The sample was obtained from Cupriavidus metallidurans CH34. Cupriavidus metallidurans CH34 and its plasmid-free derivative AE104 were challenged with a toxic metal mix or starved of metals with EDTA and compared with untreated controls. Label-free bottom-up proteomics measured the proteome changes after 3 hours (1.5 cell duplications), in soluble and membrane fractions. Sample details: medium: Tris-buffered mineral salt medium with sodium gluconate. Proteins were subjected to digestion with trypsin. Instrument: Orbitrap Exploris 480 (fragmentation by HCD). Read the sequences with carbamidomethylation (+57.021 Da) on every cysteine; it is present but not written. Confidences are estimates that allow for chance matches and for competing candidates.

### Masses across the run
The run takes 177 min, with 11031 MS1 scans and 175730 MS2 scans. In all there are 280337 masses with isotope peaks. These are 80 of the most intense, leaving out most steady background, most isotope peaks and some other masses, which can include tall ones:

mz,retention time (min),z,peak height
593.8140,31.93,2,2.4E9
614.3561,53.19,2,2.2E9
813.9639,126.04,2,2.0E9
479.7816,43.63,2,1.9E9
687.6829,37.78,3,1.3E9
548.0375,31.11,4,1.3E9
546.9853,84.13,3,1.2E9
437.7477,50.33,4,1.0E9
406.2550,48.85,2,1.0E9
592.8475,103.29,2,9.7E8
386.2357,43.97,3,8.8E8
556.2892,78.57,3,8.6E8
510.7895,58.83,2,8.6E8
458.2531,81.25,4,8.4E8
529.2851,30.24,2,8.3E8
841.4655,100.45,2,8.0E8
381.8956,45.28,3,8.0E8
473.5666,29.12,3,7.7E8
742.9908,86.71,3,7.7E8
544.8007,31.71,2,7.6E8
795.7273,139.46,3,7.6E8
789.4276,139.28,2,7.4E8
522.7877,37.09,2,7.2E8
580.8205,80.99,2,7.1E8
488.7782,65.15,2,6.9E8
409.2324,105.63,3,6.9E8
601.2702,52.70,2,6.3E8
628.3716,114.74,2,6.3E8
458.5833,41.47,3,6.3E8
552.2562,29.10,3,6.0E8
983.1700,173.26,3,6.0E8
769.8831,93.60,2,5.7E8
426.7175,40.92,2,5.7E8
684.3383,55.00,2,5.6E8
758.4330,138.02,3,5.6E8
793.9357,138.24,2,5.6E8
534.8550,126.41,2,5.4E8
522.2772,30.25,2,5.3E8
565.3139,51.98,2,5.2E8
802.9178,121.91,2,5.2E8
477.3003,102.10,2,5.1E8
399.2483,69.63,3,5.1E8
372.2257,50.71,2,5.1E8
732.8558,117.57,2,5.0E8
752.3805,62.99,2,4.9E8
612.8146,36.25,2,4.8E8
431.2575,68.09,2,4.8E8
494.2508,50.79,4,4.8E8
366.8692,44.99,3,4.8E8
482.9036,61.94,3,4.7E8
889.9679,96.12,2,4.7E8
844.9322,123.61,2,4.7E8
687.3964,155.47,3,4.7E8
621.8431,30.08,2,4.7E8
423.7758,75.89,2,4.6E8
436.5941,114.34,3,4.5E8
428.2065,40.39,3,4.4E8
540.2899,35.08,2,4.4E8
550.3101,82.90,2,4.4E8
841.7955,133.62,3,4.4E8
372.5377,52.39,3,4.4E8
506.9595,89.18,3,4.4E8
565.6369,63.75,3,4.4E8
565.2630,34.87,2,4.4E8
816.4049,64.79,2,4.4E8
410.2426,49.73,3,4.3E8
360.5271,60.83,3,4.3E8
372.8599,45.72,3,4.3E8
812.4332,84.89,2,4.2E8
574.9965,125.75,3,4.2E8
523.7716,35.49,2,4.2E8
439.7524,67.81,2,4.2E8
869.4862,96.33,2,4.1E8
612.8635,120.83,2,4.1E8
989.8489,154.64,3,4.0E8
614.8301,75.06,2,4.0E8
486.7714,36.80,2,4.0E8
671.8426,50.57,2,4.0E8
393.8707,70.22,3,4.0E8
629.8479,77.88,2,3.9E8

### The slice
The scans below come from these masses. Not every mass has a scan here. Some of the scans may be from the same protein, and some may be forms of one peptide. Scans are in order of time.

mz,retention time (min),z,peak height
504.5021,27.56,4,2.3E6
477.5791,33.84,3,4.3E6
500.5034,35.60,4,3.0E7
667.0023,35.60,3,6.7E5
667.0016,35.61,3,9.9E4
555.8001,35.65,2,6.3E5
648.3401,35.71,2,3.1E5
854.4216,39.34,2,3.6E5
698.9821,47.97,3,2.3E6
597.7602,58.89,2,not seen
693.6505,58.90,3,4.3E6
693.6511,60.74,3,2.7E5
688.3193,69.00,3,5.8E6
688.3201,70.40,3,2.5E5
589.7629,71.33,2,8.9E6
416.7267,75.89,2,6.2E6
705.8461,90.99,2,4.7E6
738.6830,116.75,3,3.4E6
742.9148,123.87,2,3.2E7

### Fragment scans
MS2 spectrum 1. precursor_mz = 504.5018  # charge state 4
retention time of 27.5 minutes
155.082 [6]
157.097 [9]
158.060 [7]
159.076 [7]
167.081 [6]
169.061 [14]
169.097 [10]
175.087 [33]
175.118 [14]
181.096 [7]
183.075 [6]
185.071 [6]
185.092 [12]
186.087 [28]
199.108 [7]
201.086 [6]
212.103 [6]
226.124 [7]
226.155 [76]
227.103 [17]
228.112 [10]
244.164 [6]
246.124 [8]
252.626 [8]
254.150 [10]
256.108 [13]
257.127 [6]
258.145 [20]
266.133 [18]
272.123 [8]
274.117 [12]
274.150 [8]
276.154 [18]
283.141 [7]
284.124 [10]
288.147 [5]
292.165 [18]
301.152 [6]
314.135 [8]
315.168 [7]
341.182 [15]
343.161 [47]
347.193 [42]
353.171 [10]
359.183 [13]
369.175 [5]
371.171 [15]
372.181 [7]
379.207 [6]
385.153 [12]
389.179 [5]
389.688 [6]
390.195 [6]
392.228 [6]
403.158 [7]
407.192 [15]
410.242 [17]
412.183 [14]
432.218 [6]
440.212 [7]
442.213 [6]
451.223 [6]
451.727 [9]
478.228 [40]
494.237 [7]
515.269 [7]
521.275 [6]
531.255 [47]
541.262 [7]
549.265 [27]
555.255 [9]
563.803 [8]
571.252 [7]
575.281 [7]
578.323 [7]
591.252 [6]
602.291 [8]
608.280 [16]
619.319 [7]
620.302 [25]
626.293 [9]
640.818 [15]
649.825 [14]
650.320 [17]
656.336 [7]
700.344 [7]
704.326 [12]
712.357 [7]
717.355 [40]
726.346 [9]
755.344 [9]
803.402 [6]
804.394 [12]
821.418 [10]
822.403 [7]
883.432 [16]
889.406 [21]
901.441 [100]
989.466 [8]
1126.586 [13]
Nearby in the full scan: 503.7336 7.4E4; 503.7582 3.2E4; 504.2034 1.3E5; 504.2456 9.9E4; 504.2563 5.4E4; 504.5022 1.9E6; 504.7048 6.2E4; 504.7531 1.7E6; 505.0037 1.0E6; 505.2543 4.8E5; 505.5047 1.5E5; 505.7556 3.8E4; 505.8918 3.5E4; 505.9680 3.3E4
Match: YKDAPEGQPKPSPAW[+15.9949]AEK
Confidence in the match: 0.75
Labelled peaks: int(PS-CO) (157.097), int(PS-H2O) (167.081), int(AP) (169.097), int(AE-H2O) (183.075), int(PS) (185.092), int(GQ) (186.087), int(PE-CO) (199.108), int(AE) (201.086), int(PK) (226.155), int(PE) (227.103), int(AW[+15.9949]-CO) (246.124), y2-H2O (258.145), y4-H2O 2+ (266.133), int(AW[+15.9949]) (274.117), b2-H2O (274.150), y2 (276.154), int(GQP) (283.141), int(DAP) (284.124), b5 2+ (288.147), b2 (292.165), int(KDA) (315.168), y3 (347.193), y6 2+ (359.183), int(PAW[+15.9949]) (371.171), int(W[+15.9949]AE-H2O) (385.153), b3-H2O (389.179), int(W[+15.9949]AE) (403.158), b3 (407.192), int(PKPS) (410.242), int(PEGQ) (412.183), y8-H2O 2+ (442.213), y8 2+ (451.223), b4 (478.228), y9 2+ (515.269), y4-H2O (531.255), y4 (549.265), int(PSPAW[+15.9949]) (555.255), y10 2+ (563.803), int(PAW[+15.9949]AE) (571.252), b5 (575.281), y5-H2O (602.291), y11-NH3 2+ (619.319), y5 (620.302), int(PSPAW[+15.9949]A) (626.293), b12-H2O 2+ (640.818), b12 2+ (649.825), y12 2+ (656.336), b6 (704.326), y6 (717.355), y7 (804.394), y8-H2O (883.432), b8 (889.406), y8 (901.441), y10 (1126.586)

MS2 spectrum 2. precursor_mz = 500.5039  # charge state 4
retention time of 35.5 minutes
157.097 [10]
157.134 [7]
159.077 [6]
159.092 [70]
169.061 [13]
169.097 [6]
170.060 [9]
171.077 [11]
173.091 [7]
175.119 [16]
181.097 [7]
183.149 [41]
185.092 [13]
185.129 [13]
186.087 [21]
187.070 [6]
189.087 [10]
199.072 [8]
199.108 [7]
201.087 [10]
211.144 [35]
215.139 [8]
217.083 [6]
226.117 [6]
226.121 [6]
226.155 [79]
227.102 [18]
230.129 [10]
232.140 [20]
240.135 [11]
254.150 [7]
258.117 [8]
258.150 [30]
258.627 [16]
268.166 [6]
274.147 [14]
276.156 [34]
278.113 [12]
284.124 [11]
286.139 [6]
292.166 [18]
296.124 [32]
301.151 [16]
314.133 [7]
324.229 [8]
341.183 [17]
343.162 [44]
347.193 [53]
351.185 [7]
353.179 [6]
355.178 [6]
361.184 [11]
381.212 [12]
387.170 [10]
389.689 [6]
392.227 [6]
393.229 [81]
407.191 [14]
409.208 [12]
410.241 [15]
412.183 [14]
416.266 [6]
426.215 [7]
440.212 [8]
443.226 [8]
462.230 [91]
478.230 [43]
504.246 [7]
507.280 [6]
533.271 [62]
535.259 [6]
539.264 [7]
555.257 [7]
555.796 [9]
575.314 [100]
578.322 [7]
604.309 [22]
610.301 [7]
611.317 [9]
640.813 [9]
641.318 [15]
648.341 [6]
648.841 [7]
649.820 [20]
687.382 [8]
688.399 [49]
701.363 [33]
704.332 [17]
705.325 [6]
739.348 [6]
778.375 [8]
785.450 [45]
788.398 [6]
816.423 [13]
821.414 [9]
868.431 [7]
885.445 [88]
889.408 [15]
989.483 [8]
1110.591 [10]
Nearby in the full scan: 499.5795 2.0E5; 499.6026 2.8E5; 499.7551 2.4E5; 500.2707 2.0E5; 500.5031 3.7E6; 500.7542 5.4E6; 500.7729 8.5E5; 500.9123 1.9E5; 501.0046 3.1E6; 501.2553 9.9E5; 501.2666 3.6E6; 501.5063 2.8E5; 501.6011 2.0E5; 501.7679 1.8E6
Match: YKDAPEGQPKPSPAWAEK
Confidence in the match: 0.99
Labelled peaks: imm W (159.092), y2-H2O (258.150), y4-NH3 2+ (258.627), y2 (276.156), int(DAP) (284.124), b2 (292.166), y3 (347.193), y6 2+ (351.185), int(PAW) (355.178), b3 (407.191), int(PKPS) (410.241), int(PEGQ) (412.183), int(PAWA) (426.215), y8 2+ (443.226), b4 (478.230), y9 2+ (507.280), y4 (533.271), int(PSPAW) (539.264), int(PAWAE) (555.257), y10 2+ (555.796), y5 (604.309), int(PSPAWA) (610.301), y11-NH3 2+ (611.317), b12-H2O 2+ (640.813), b12-NH3 2+ (641.318), y12 2+ (648.341), y12 2+ iso1 (648.841), b12 2+ (649.820), y6 (701.363), b6 (704.332), y7 (788.398), y8-NH3 (868.431), y8 (885.445), b8 (889.408), y10 (1110.591)
Further peaks fit a co-eluting peptide: ESPLITEGR, charge 2, m/z 501.27; its peaks: y1 (175.119), b2 (217.083), y2 (232.140), b3 (314.133), y3 (361.184), y4 (462.230), y5 (575.314), y6 (688.399), y7 (785.450)

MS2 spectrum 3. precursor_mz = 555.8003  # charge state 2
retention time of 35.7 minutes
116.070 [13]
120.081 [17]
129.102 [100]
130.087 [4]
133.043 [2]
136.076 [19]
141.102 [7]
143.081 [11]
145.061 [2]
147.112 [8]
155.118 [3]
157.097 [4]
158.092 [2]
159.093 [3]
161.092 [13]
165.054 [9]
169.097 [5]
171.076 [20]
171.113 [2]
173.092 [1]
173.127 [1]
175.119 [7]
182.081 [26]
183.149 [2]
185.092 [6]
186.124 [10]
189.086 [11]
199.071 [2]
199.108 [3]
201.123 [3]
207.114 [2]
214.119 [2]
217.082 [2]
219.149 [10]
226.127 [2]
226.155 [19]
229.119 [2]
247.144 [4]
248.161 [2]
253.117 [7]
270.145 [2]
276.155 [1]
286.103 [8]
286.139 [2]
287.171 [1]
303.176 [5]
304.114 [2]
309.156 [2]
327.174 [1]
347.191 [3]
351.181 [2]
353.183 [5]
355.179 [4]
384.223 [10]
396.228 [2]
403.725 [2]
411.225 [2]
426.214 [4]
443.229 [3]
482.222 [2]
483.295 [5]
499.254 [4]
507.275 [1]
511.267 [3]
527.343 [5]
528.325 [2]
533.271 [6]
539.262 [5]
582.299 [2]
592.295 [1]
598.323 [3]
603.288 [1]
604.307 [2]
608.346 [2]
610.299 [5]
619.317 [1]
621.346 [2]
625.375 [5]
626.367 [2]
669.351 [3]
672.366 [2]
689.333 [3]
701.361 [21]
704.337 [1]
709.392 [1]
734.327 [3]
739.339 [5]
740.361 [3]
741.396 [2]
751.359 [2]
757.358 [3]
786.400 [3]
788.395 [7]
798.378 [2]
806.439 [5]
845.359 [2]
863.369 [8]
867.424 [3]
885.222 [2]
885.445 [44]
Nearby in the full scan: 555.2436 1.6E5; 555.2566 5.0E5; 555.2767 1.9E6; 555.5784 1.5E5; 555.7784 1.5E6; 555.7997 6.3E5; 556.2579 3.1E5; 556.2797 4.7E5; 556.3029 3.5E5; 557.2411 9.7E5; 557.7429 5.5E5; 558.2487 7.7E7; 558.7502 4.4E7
Against scan 2, this peptide measures about 888.40 Da lighter. The peaks in common include scan 2's y4, y5, y6, y6 2+, y7, y8, y8 2+ and y9 2+.
Match: PKPSPAWAEK
Confidence in the match: 0.99
Labelled peaks: y1-H2O (129.102), y1-NH3 (130.087), y1 (147.112), imm W (159.093), b2 (226.155), y2 (276.155), y3 (347.191), y6 2+ (351.181), int(PSPA) (353.183), int(PAW) (355.179), int(PAWA) (426.214), y8 2+ (443.229), y9 2+ (507.275), y4 (533.271), int(PSPAW) (539.262), y5 (604.307), int(PSPAWA) (610.299), y6 (701.361), y7 (788.395), y8 (885.445)

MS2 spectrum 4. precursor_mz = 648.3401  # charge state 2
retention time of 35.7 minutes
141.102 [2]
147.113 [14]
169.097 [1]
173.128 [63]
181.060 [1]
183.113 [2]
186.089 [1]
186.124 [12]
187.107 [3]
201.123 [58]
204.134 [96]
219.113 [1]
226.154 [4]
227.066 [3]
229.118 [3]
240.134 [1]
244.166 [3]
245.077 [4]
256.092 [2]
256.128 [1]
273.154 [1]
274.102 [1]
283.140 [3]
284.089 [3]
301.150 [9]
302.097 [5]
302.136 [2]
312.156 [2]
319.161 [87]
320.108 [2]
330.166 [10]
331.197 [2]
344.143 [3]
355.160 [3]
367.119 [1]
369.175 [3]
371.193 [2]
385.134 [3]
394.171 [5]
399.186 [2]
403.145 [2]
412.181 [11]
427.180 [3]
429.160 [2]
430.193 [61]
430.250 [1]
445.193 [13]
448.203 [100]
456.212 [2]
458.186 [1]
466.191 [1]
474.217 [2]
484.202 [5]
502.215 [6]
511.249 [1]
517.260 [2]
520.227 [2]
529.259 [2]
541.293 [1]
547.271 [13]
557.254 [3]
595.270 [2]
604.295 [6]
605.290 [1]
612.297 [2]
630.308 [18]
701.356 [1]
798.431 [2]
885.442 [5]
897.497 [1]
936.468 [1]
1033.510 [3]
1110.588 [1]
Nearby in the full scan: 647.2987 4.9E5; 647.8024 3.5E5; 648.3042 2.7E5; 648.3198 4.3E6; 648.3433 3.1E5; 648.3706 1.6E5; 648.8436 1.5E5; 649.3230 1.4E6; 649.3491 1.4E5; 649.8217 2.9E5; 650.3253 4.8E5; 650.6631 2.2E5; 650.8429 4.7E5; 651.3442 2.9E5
Match: none found

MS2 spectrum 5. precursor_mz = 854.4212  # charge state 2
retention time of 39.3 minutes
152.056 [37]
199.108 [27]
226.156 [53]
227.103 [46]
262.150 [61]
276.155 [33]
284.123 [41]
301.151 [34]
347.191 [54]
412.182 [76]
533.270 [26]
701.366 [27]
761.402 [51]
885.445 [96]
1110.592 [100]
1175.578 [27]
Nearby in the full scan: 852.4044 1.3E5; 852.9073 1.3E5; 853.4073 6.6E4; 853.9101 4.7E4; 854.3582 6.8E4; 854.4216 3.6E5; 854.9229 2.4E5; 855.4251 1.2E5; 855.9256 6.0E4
Relative to scan 2, this peptide measures about 291.16 Da lighter. Recurring here: scan 2's y2, y3, y4, y6, y8 and y10.
Match: DAPEGQPKPSPAWAEK
Confidence in the match: 0.99
Labelled peaks: int(PE-CO) (199.108), int(PK) (226.156), int(PE) (227.103), y2 (276.155), b3 (284.123), y3 (347.191), int(PEGQ) (412.182), y4 (533.270), y6 (701.366), y14 2+ (761.402), y8 (885.445), y10 (1110.592), b12 (1175.578)

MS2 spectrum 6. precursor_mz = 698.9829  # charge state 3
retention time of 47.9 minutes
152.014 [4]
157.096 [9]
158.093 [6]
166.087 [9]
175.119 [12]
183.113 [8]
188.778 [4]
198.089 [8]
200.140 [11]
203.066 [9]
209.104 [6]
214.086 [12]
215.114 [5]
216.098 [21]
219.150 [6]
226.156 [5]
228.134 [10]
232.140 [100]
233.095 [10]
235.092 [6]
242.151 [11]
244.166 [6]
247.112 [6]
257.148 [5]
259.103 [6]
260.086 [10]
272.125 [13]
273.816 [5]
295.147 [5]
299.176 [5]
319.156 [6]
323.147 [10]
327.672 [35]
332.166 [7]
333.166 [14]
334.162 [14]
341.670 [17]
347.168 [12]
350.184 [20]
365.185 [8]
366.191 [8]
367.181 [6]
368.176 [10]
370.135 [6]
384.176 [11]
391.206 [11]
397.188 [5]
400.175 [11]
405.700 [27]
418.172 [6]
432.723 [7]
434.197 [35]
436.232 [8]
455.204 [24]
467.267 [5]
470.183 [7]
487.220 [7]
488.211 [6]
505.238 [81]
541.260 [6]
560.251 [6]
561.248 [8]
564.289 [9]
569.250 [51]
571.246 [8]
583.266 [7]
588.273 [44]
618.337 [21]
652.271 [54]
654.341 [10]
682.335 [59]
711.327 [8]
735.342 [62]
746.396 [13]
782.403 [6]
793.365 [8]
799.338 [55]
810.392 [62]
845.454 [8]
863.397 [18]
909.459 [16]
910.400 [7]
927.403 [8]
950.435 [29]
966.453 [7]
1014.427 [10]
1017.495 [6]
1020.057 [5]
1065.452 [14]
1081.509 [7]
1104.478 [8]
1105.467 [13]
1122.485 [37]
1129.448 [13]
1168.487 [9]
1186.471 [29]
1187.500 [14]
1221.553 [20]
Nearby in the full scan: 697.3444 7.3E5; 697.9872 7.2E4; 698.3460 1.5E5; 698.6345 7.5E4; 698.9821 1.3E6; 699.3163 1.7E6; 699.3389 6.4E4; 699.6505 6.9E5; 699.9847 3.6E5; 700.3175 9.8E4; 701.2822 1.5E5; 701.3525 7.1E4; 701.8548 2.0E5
Match: VM[+15.9949]HANIQVGDSQFM[+15.9949]ASDGR
Confidence in the match: 0.99
Labelled peaks: int(VG) (157.096), y1-NH3 (158.093), y1 (175.119), b2-CH4SO (183.113), int(SQ-H2O) (198.089), int(NI-CO) (200.140), int(DS) (203.066), int(HA) (209.104), y2-NH3 (215.114), int(SQ) (216.098), int(NI) (228.134), y2 (232.140), int(IQ) (242.151), b2 (247.112), int(GDS) (260.086), int(VGD) (272.125), int(HAN) (323.147), b6 2+ (341.670), y3 (347.168), y7-CH4SO 2+ (368.176), b3 (384.176), b4-CH4SO (391.206), b7-NH3 2+ (397.188), y7 2+ (400.175), b7 2+ (405.700), y4 (434.197), int(HANI) (436.232), b4 (455.204), int(M[+15.9949]HAN) (470.183), y5-H2O (487.220), y5-NH3 (488.211), y5 (505.238), b10 2+ (541.260), b5 (569.250), y6-CH4SO (588.273), b6-CH4SO (618.337), y6 (652.271), a6 (654.341), b6 (682.335), y7-CH4SO (735.342), b7-CH4SO (746.396), a7 (782.403), b7-NH3 (793.365), y7 (799.338), b7 (810.392), y8-CH4SO (863.397), b8 (909.459), y8 (927.403), y9-CH4SO (950.435), y9 (1014.427), y10-CH4SO (1065.452), b10 (1081.509), y11-CH4SO (1122.485), y10 (1129.448), y11-H2O (1168.487), y11 (1186.471), y12-CH4SO (1221.553)

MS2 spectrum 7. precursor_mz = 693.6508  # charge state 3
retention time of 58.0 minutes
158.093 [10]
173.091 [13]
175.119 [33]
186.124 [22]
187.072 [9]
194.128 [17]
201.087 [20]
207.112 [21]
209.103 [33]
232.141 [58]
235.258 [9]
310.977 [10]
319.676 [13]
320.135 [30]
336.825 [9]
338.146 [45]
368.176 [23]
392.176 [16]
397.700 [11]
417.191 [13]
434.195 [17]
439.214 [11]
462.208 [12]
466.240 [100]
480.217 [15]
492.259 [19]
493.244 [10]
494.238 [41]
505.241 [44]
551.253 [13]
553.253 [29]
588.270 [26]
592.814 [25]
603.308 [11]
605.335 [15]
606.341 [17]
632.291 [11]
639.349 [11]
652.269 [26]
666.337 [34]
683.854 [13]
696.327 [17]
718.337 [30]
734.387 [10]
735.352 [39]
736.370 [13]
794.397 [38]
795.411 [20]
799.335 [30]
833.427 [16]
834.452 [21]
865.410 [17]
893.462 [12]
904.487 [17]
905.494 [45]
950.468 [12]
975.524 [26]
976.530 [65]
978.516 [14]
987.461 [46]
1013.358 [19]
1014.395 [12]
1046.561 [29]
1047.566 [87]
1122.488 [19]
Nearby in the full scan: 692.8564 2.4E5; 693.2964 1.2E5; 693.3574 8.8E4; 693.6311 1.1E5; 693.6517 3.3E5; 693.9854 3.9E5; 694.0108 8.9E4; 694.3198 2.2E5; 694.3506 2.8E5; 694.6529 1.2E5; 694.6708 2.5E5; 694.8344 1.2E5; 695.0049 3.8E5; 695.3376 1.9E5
Relative to scan 6, the neutral mass is about 16.00 Da lighter. Recurring here: scan 6's y1, y2, y4, y5, y6 and y7. Moved by the same mass: that scan's b3 to 368.176, b4 to 439.214, b5 to 553.253, b6 to 666.337, b7 to 794.397.
Match: VMHANIQVGDSQFM[+15.9949]ASDGR
Confidence in the match: 0.99
Labelled peaks: y1-NH3 (158.093), y1 (175.119), y2 (232.141), b3 (368.176), b7 2+ (397.700), y4 (434.195), b4 (439.214), y5 (505.241), b5 (553.253), y6-CH4SO (588.270), b12-NH3 2+ (632.291), y6 (652.269), b6 (666.337), b7 (794.397), y7 (799.335), b8 (893.462)

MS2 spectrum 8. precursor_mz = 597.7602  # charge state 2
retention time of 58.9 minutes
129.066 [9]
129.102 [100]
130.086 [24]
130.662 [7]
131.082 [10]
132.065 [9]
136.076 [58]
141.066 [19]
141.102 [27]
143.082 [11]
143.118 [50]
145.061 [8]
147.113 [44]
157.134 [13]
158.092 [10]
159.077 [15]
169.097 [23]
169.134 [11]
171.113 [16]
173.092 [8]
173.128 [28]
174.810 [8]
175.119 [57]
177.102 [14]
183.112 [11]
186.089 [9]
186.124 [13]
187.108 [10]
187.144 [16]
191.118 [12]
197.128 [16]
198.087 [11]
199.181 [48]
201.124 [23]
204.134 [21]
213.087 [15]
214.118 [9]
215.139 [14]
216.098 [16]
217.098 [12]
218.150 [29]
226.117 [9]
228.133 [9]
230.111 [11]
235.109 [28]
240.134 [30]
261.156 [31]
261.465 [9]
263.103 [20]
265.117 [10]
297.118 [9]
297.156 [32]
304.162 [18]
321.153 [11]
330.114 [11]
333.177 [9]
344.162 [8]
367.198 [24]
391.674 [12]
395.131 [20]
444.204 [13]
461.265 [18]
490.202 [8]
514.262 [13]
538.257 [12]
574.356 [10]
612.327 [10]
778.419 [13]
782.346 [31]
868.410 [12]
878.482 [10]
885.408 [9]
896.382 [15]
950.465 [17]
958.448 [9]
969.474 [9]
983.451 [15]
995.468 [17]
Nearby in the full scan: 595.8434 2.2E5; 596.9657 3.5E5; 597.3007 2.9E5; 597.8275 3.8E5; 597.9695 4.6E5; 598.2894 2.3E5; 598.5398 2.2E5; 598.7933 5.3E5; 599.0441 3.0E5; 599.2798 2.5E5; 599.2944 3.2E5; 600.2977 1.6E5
Match: FDEAM[+15.9949]AFYGK
Confidence in the match: 0.99
Labelled peaks: y1-H2O (129.102), y1-NH3 (130.086), imm Y (136.076), y1 (147.113), y2-H2O (186.124), y2-NH3 (187.108), y2 (204.134), a2 (235.109), b2 (263.103), y3 (367.198), y4 (514.262), y9-CH4SO (983.451)

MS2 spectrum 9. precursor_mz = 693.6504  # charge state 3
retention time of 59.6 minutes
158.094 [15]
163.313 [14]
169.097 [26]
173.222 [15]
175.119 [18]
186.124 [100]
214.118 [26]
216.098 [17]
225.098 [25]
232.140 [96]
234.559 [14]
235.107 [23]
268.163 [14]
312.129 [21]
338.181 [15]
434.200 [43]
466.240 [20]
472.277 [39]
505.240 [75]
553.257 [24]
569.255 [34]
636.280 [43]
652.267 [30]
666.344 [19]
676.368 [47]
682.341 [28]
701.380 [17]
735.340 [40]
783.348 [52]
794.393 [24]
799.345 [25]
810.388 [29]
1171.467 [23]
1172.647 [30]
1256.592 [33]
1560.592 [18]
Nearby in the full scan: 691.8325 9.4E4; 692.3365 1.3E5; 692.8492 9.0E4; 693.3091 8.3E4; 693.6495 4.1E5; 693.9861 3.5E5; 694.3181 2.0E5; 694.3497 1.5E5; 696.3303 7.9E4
Same precursor as scan 7, but 2 min later. A modification may sit on another residue here, which would move the fragments between the two sites. Shared peaks include scan 7's y1, y2, y4 and y5.
Match: VM[+15.9949]HANIQVGDSQFMASDGR
Confidence in the match: 0.95
Next best: VMHANIQVGDSQFM[+15.9949]ASDGR - 0.05
The doubt is over which residue is modified.
Labelled peaks (first sequence): y1-NH3 (158.094), y1 (175.119), y2 (232.140), y4 (434.200), y5 (505.240), b5 (569.255), y6 (636.280), b6 (682.341), y7 (783.348), b7 (810.388)

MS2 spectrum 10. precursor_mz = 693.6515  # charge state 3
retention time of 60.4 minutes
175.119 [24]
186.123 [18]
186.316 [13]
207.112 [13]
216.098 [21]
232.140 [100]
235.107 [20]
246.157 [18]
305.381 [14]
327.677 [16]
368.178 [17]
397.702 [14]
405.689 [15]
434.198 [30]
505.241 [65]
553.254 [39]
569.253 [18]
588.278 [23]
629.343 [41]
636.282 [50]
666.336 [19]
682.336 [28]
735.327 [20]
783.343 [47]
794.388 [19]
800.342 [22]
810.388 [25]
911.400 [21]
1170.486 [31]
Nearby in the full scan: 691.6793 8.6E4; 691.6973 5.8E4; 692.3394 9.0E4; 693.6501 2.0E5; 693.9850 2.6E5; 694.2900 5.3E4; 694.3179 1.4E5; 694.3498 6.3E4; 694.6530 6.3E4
The same precursor as scan 7, but 2 min later. A modification may sit on another residue here, which would move the fragments between the two sites. Shared peaks include scan 7's y1, y2, y4 and y5.
Match: VM[+15.9949]HANIQVGDSQFMASDGR
Confidence in the match: 0.99
Labelled peaks: y1 (175.119), int(SQ) (216.098), y2 (232.140), y4 (434.198), y5 (505.241), b5 (569.253), y6 (636.282), b6 (682.336), y7 (783.343), b7 (810.388), y8 (911.400), y11 (1170.486)

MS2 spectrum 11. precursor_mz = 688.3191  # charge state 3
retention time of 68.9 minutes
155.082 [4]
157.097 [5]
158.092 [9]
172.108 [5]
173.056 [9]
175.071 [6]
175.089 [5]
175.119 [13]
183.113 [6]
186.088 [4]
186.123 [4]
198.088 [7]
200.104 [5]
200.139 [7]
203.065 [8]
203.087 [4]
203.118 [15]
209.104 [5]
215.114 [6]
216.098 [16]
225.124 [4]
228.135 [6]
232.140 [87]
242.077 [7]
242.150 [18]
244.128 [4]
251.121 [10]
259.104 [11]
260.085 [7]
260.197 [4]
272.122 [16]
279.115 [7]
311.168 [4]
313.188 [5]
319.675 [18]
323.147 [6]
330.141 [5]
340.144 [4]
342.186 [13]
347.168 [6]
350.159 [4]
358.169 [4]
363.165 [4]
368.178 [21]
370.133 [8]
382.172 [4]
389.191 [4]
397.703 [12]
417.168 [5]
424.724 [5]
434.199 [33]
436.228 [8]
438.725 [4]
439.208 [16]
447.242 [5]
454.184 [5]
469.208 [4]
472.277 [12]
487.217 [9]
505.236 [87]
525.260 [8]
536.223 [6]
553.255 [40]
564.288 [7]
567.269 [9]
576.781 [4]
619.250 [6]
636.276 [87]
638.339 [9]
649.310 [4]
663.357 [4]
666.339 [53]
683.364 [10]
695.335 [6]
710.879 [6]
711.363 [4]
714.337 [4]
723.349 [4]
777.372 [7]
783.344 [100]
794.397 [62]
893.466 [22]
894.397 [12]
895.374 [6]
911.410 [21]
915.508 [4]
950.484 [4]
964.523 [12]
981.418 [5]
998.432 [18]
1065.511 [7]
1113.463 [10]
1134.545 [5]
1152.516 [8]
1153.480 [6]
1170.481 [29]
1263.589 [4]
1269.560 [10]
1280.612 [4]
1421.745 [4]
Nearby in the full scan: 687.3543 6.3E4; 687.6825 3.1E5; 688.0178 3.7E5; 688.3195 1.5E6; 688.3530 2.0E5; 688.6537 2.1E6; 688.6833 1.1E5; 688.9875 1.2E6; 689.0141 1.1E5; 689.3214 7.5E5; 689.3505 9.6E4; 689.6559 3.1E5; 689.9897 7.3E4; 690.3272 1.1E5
Against scan 9, the neutral mass is about 15.99 Da lighter. Recurring here: scan 9's y1, y2, y4, y5, y6 and y7. Shifted by that mass: that scan's b5 to 553.255, b6 to 666.339, b7 to 794.397.
Match: VMHANIQVGDSQFMASDGR
Confidence in the match: 0.99
Labelled peaks: int(VG) (157.097), y1-NH3 (158.092), int(GD) (173.056), int(DS-CO) (175.071), y1 (175.119), int(AN) (186.088), int(SQ-H2O) (198.088), int(NI-CO) (200.139), int(DS) (203.065), a2 (203.118), int(HA) (209.104), y2-NH3 (215.114), int(SQ) (216.098), int(NI) (228.135), y2 (232.140), int(IQ) (242.150), int(FM-CO) (251.121), int(VGD) (272.122), int(FM) (279.115), int(HAN) (323.147), y3-NH3 (330.141), int(MHA) (340.144), y3 (347.168), b3-H2O (350.159), int(SQF) (363.165), b3 (368.178), b7-NH3 2+ (389.191), b7 2+ (397.703), y4-NH3 (417.168), y4 (434.199), int(HANI) (436.228), b8-NH3 2+ (438.725), b4 (439.208), b8 2+ (447.242), int(MHAN) (454.184), y5 (505.236), a5 (525.260), b5-NH3 (536.223), b5 (553.255), b11 2+ (576.781), y6-NH3 (619.250), y6 (636.276), b6-NH3 (649.310), b6 (666.339), b13 2+ (714.337), b7-NH3 (777.372), y7 (783.344), b7 (794.397), b8 (893.466), y8 (911.410), b9 (950.484), y9-NH3 (981.418), y9 (998.432), b10 (1065.511), y10 (1113.463), b11-H2O (1134.545), y11 (1170.481), b12-NH3 (1263.589), y12 (1269.560), b12 (1280.612)

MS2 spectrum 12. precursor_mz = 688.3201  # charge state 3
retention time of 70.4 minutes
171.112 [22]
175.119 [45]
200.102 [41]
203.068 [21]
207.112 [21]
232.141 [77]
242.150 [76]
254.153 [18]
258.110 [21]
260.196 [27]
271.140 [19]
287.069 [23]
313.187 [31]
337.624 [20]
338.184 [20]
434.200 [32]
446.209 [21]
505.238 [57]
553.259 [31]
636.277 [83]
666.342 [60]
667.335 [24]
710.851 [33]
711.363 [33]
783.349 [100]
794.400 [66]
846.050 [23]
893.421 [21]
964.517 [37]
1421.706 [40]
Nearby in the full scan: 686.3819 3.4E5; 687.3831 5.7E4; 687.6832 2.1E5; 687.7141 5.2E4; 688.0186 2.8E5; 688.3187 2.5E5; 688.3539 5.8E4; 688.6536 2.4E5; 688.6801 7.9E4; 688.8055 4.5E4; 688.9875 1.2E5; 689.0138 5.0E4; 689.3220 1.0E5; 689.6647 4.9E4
Same precursor as scan 11, but 2 min later. Recurring here: scan 11's b6, b7, y1, y2, y4, y5, y6 and y7.
Match: VMHANIQVGDSQFMASDGR
Confidence in the match: 0.99
Labelled peaks: y1 (175.119), int(DS) (203.068), y2 (232.141), int(IQ) (242.150), y4 (434.200), y5 (505.238), b5 (553.259), y6 (636.277), b6 (666.342), y7 (783.349), b7 (794.400)

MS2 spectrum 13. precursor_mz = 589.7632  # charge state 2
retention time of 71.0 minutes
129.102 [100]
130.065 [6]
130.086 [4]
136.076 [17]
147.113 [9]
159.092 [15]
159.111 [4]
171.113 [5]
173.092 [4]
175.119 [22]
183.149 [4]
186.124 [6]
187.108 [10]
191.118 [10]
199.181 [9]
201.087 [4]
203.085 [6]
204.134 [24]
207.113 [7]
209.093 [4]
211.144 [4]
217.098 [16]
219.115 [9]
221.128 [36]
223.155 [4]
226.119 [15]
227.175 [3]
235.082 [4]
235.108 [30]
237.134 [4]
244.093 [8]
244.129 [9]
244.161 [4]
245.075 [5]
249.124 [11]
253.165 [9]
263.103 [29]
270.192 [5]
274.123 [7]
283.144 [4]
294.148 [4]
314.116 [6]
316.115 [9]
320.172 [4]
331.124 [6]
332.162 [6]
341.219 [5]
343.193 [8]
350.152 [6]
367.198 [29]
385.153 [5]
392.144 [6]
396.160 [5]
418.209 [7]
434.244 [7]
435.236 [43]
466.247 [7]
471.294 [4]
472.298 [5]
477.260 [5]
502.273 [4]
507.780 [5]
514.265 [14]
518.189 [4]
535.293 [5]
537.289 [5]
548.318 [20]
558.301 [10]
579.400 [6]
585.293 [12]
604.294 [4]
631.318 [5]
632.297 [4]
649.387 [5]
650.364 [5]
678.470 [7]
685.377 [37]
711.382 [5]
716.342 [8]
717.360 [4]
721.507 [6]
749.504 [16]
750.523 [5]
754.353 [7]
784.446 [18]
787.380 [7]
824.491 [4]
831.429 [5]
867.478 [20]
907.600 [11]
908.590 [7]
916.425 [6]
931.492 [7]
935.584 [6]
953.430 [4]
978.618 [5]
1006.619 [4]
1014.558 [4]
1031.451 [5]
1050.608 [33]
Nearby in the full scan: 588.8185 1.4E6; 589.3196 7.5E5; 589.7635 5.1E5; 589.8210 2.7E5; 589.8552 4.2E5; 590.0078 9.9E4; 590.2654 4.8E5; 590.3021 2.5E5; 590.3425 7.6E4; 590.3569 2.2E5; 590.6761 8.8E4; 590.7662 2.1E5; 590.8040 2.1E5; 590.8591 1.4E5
Against scan 8, the neutral mass is about 15.99 Da lighter. The peaks in common include scan 8's b2, y1, y2, y3 and y4.
Match: FDEAMAFYGK
Confidence in the match: 0.99
Labelled peaks: y1-H2O (129.102), y1-NH3 (130.086), imm Y (136.076), y1 (147.113), y2-H2O (186.124), y2-NH3 (187.108), y2 (204.134), a2 (235.108), b2 (263.103), int(AMA) (274.123), int(DEA) (316.115), int(MAF) (350.152), y3 (367.198), b3 (392.144), y4 (514.265), y6 (716.342), y7 (787.380), y8 (916.425), y9 (1031.451)

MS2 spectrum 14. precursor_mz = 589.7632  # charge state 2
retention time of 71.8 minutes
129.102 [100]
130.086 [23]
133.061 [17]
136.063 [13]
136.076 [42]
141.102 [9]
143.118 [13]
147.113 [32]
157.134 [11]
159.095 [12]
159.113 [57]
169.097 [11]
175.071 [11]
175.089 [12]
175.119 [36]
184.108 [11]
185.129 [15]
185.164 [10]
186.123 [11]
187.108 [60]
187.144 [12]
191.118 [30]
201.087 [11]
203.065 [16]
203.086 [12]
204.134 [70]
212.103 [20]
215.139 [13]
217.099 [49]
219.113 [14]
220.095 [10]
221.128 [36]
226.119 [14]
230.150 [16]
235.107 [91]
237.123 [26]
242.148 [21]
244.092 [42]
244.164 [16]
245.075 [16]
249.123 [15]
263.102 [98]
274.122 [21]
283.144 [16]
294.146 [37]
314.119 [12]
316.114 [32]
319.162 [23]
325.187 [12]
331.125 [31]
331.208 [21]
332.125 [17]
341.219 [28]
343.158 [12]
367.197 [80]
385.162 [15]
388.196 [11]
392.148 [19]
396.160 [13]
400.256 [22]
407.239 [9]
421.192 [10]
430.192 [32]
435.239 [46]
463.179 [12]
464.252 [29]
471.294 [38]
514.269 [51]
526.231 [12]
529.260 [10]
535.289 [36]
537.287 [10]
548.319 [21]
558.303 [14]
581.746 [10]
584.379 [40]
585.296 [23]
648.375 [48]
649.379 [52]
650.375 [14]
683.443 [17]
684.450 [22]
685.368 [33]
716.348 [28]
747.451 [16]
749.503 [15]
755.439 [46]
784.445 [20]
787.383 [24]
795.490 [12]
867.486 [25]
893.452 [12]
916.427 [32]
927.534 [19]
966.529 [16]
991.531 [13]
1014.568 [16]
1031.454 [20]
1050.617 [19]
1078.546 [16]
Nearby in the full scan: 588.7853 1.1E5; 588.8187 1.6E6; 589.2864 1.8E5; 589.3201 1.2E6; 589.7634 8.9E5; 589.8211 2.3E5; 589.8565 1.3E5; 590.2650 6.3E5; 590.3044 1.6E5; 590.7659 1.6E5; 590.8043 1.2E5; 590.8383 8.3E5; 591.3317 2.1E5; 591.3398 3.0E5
The same precursor as scan 13. The peaks in common include that scan's y1, y2, y3, y4, y6, y7, y8 and y9.
Match: FDEAMAFYGK
Confidence in the match: 0.99
Labelled peaks: y1-H2O (129.102), y1-NH3 (130.086), imm Y (136.076), y1 (147.113), y2-H2O (186.123), y2-NH3 (187.108), y2 (204.134), a2 (235.107), b2 (263.102), int(AMA) (274.122), int(DEA) (316.114), y3 (367.197), b3 (392.148), int(AMAF) (421.192), b4 (463.179), y4 (514.269), y5 (585.296), y6 (716.348), y7 (787.383), y8 (916.427), y9 (1031.454)
Further peaks fit a co-eluting peptide: VSDQVIAGLM[+15.9949]K, charge 2, m/z 588.82; its peaks: y2 (294.146), b4 (430.192), y4 (464.252), b5 (529.260), y5 (535.289), y6 (648.375)

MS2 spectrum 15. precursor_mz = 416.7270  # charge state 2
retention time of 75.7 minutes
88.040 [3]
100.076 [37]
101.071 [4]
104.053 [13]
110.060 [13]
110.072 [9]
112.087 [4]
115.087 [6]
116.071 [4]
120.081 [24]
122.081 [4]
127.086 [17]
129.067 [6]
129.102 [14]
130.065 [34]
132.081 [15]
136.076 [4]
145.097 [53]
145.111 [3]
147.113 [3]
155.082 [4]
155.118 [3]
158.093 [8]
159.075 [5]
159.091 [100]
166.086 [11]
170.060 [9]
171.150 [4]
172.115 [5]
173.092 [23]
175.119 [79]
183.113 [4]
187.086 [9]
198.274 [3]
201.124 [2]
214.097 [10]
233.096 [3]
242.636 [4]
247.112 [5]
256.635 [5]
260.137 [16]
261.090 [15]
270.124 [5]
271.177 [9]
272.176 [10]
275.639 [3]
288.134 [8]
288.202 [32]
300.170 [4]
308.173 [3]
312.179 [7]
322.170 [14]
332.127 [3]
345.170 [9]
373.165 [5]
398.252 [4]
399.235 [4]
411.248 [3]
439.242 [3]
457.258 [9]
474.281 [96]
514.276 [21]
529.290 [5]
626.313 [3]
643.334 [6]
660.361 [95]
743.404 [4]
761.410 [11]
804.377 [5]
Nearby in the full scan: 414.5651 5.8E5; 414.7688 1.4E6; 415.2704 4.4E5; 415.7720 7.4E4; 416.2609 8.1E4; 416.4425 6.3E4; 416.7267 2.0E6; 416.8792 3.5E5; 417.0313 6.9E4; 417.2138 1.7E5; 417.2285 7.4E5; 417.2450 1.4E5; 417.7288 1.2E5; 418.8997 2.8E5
Match: unknown

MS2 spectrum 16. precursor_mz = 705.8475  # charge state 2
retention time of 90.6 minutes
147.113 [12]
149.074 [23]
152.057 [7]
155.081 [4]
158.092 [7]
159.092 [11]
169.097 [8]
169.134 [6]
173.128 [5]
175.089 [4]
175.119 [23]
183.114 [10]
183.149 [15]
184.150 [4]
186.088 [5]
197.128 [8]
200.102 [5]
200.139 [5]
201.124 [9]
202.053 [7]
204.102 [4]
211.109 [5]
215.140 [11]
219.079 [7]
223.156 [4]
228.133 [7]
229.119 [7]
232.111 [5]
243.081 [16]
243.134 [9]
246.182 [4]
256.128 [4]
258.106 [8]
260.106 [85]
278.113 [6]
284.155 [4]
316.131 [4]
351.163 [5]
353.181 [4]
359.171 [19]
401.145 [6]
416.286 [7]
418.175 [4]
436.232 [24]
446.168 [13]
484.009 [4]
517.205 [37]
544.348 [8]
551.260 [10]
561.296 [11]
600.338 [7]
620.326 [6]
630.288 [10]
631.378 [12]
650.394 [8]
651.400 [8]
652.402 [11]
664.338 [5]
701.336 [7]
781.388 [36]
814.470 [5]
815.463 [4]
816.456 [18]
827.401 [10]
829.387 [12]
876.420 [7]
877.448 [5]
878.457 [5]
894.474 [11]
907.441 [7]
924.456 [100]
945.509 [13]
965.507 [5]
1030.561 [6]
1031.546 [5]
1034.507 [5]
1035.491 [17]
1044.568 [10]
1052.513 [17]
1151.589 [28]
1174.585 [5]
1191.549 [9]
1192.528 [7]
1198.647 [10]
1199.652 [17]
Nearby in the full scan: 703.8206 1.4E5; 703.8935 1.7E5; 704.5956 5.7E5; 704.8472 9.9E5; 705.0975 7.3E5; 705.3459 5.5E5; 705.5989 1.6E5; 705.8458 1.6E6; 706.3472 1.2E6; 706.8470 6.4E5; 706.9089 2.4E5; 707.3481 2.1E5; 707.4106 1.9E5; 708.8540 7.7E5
Match: MQVQPYLDFGGR
Confidence in the match: 0.99
Labelled peaks: y1-NH3 (158.092), y1 (175.119), a2 (232.111), b2-NH3 (243.081), b2 (260.106), b3 (359.171), y4 (436.232), y5 (551.260), y6 (664.338), y7 (827.401), y8-NH3 (907.441), y8 (924.456), y9-H2O (1034.507), y9-NH3 (1035.491), y9 (1052.513), y10 (1151.589)

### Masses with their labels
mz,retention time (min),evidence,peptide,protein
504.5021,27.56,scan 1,YKDAPEGQPKPSPAW[+15.9949]AEK (uncertain),"ubiG, if the peptide is right"
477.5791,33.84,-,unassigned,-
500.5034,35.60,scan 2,YKDAPEGQPKPSPAWAEK,ubiG
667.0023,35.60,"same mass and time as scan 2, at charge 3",YKDAPEGQPKPSPAWAEK,ubiG
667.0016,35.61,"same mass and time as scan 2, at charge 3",YKDAPEGQPKPSPAWAEK,ubiG
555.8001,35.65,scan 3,PKPSPAWAEK,ubiG
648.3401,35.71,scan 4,unassigned,-
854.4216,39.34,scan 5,DAPEGQPKPSPAWAEK,ubiG
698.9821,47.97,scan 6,VM[+15.9949]HANIQVGDSQFM[+15.9949]ASDGR,ubiG
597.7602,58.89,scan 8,FDEAM[+15.9949]AFYGK,ubiG
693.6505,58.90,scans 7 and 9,VMHANIQVGDSQFM[+15.9949]ASDGR,ubiG
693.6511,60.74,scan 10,VM[+15.9949]HANIQVGDSQFMASDGR,ubiG
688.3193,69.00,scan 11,VMHANIQVGDSQFMASDGR,ubiG
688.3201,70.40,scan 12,VMHANIQVGDSQFMASDGR,ubiG
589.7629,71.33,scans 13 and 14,FDEAMAFYGK,ubiG
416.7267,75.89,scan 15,unassigned,-
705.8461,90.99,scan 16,MQVQPYLDFGGR,ubiG
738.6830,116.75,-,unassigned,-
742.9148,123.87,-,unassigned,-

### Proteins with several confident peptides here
- Scans 2, 3, 5, 6, 7, 8, 9, 10, 11, 12, 13, 14 and 16: 6 peptides of 3-demethylubiquinone-9 3-methyltransferase (ubiG, Q1LEU4). These scans cover residues 10-31 and 43-79 of its 144 residues. Scan 1 may belong here too.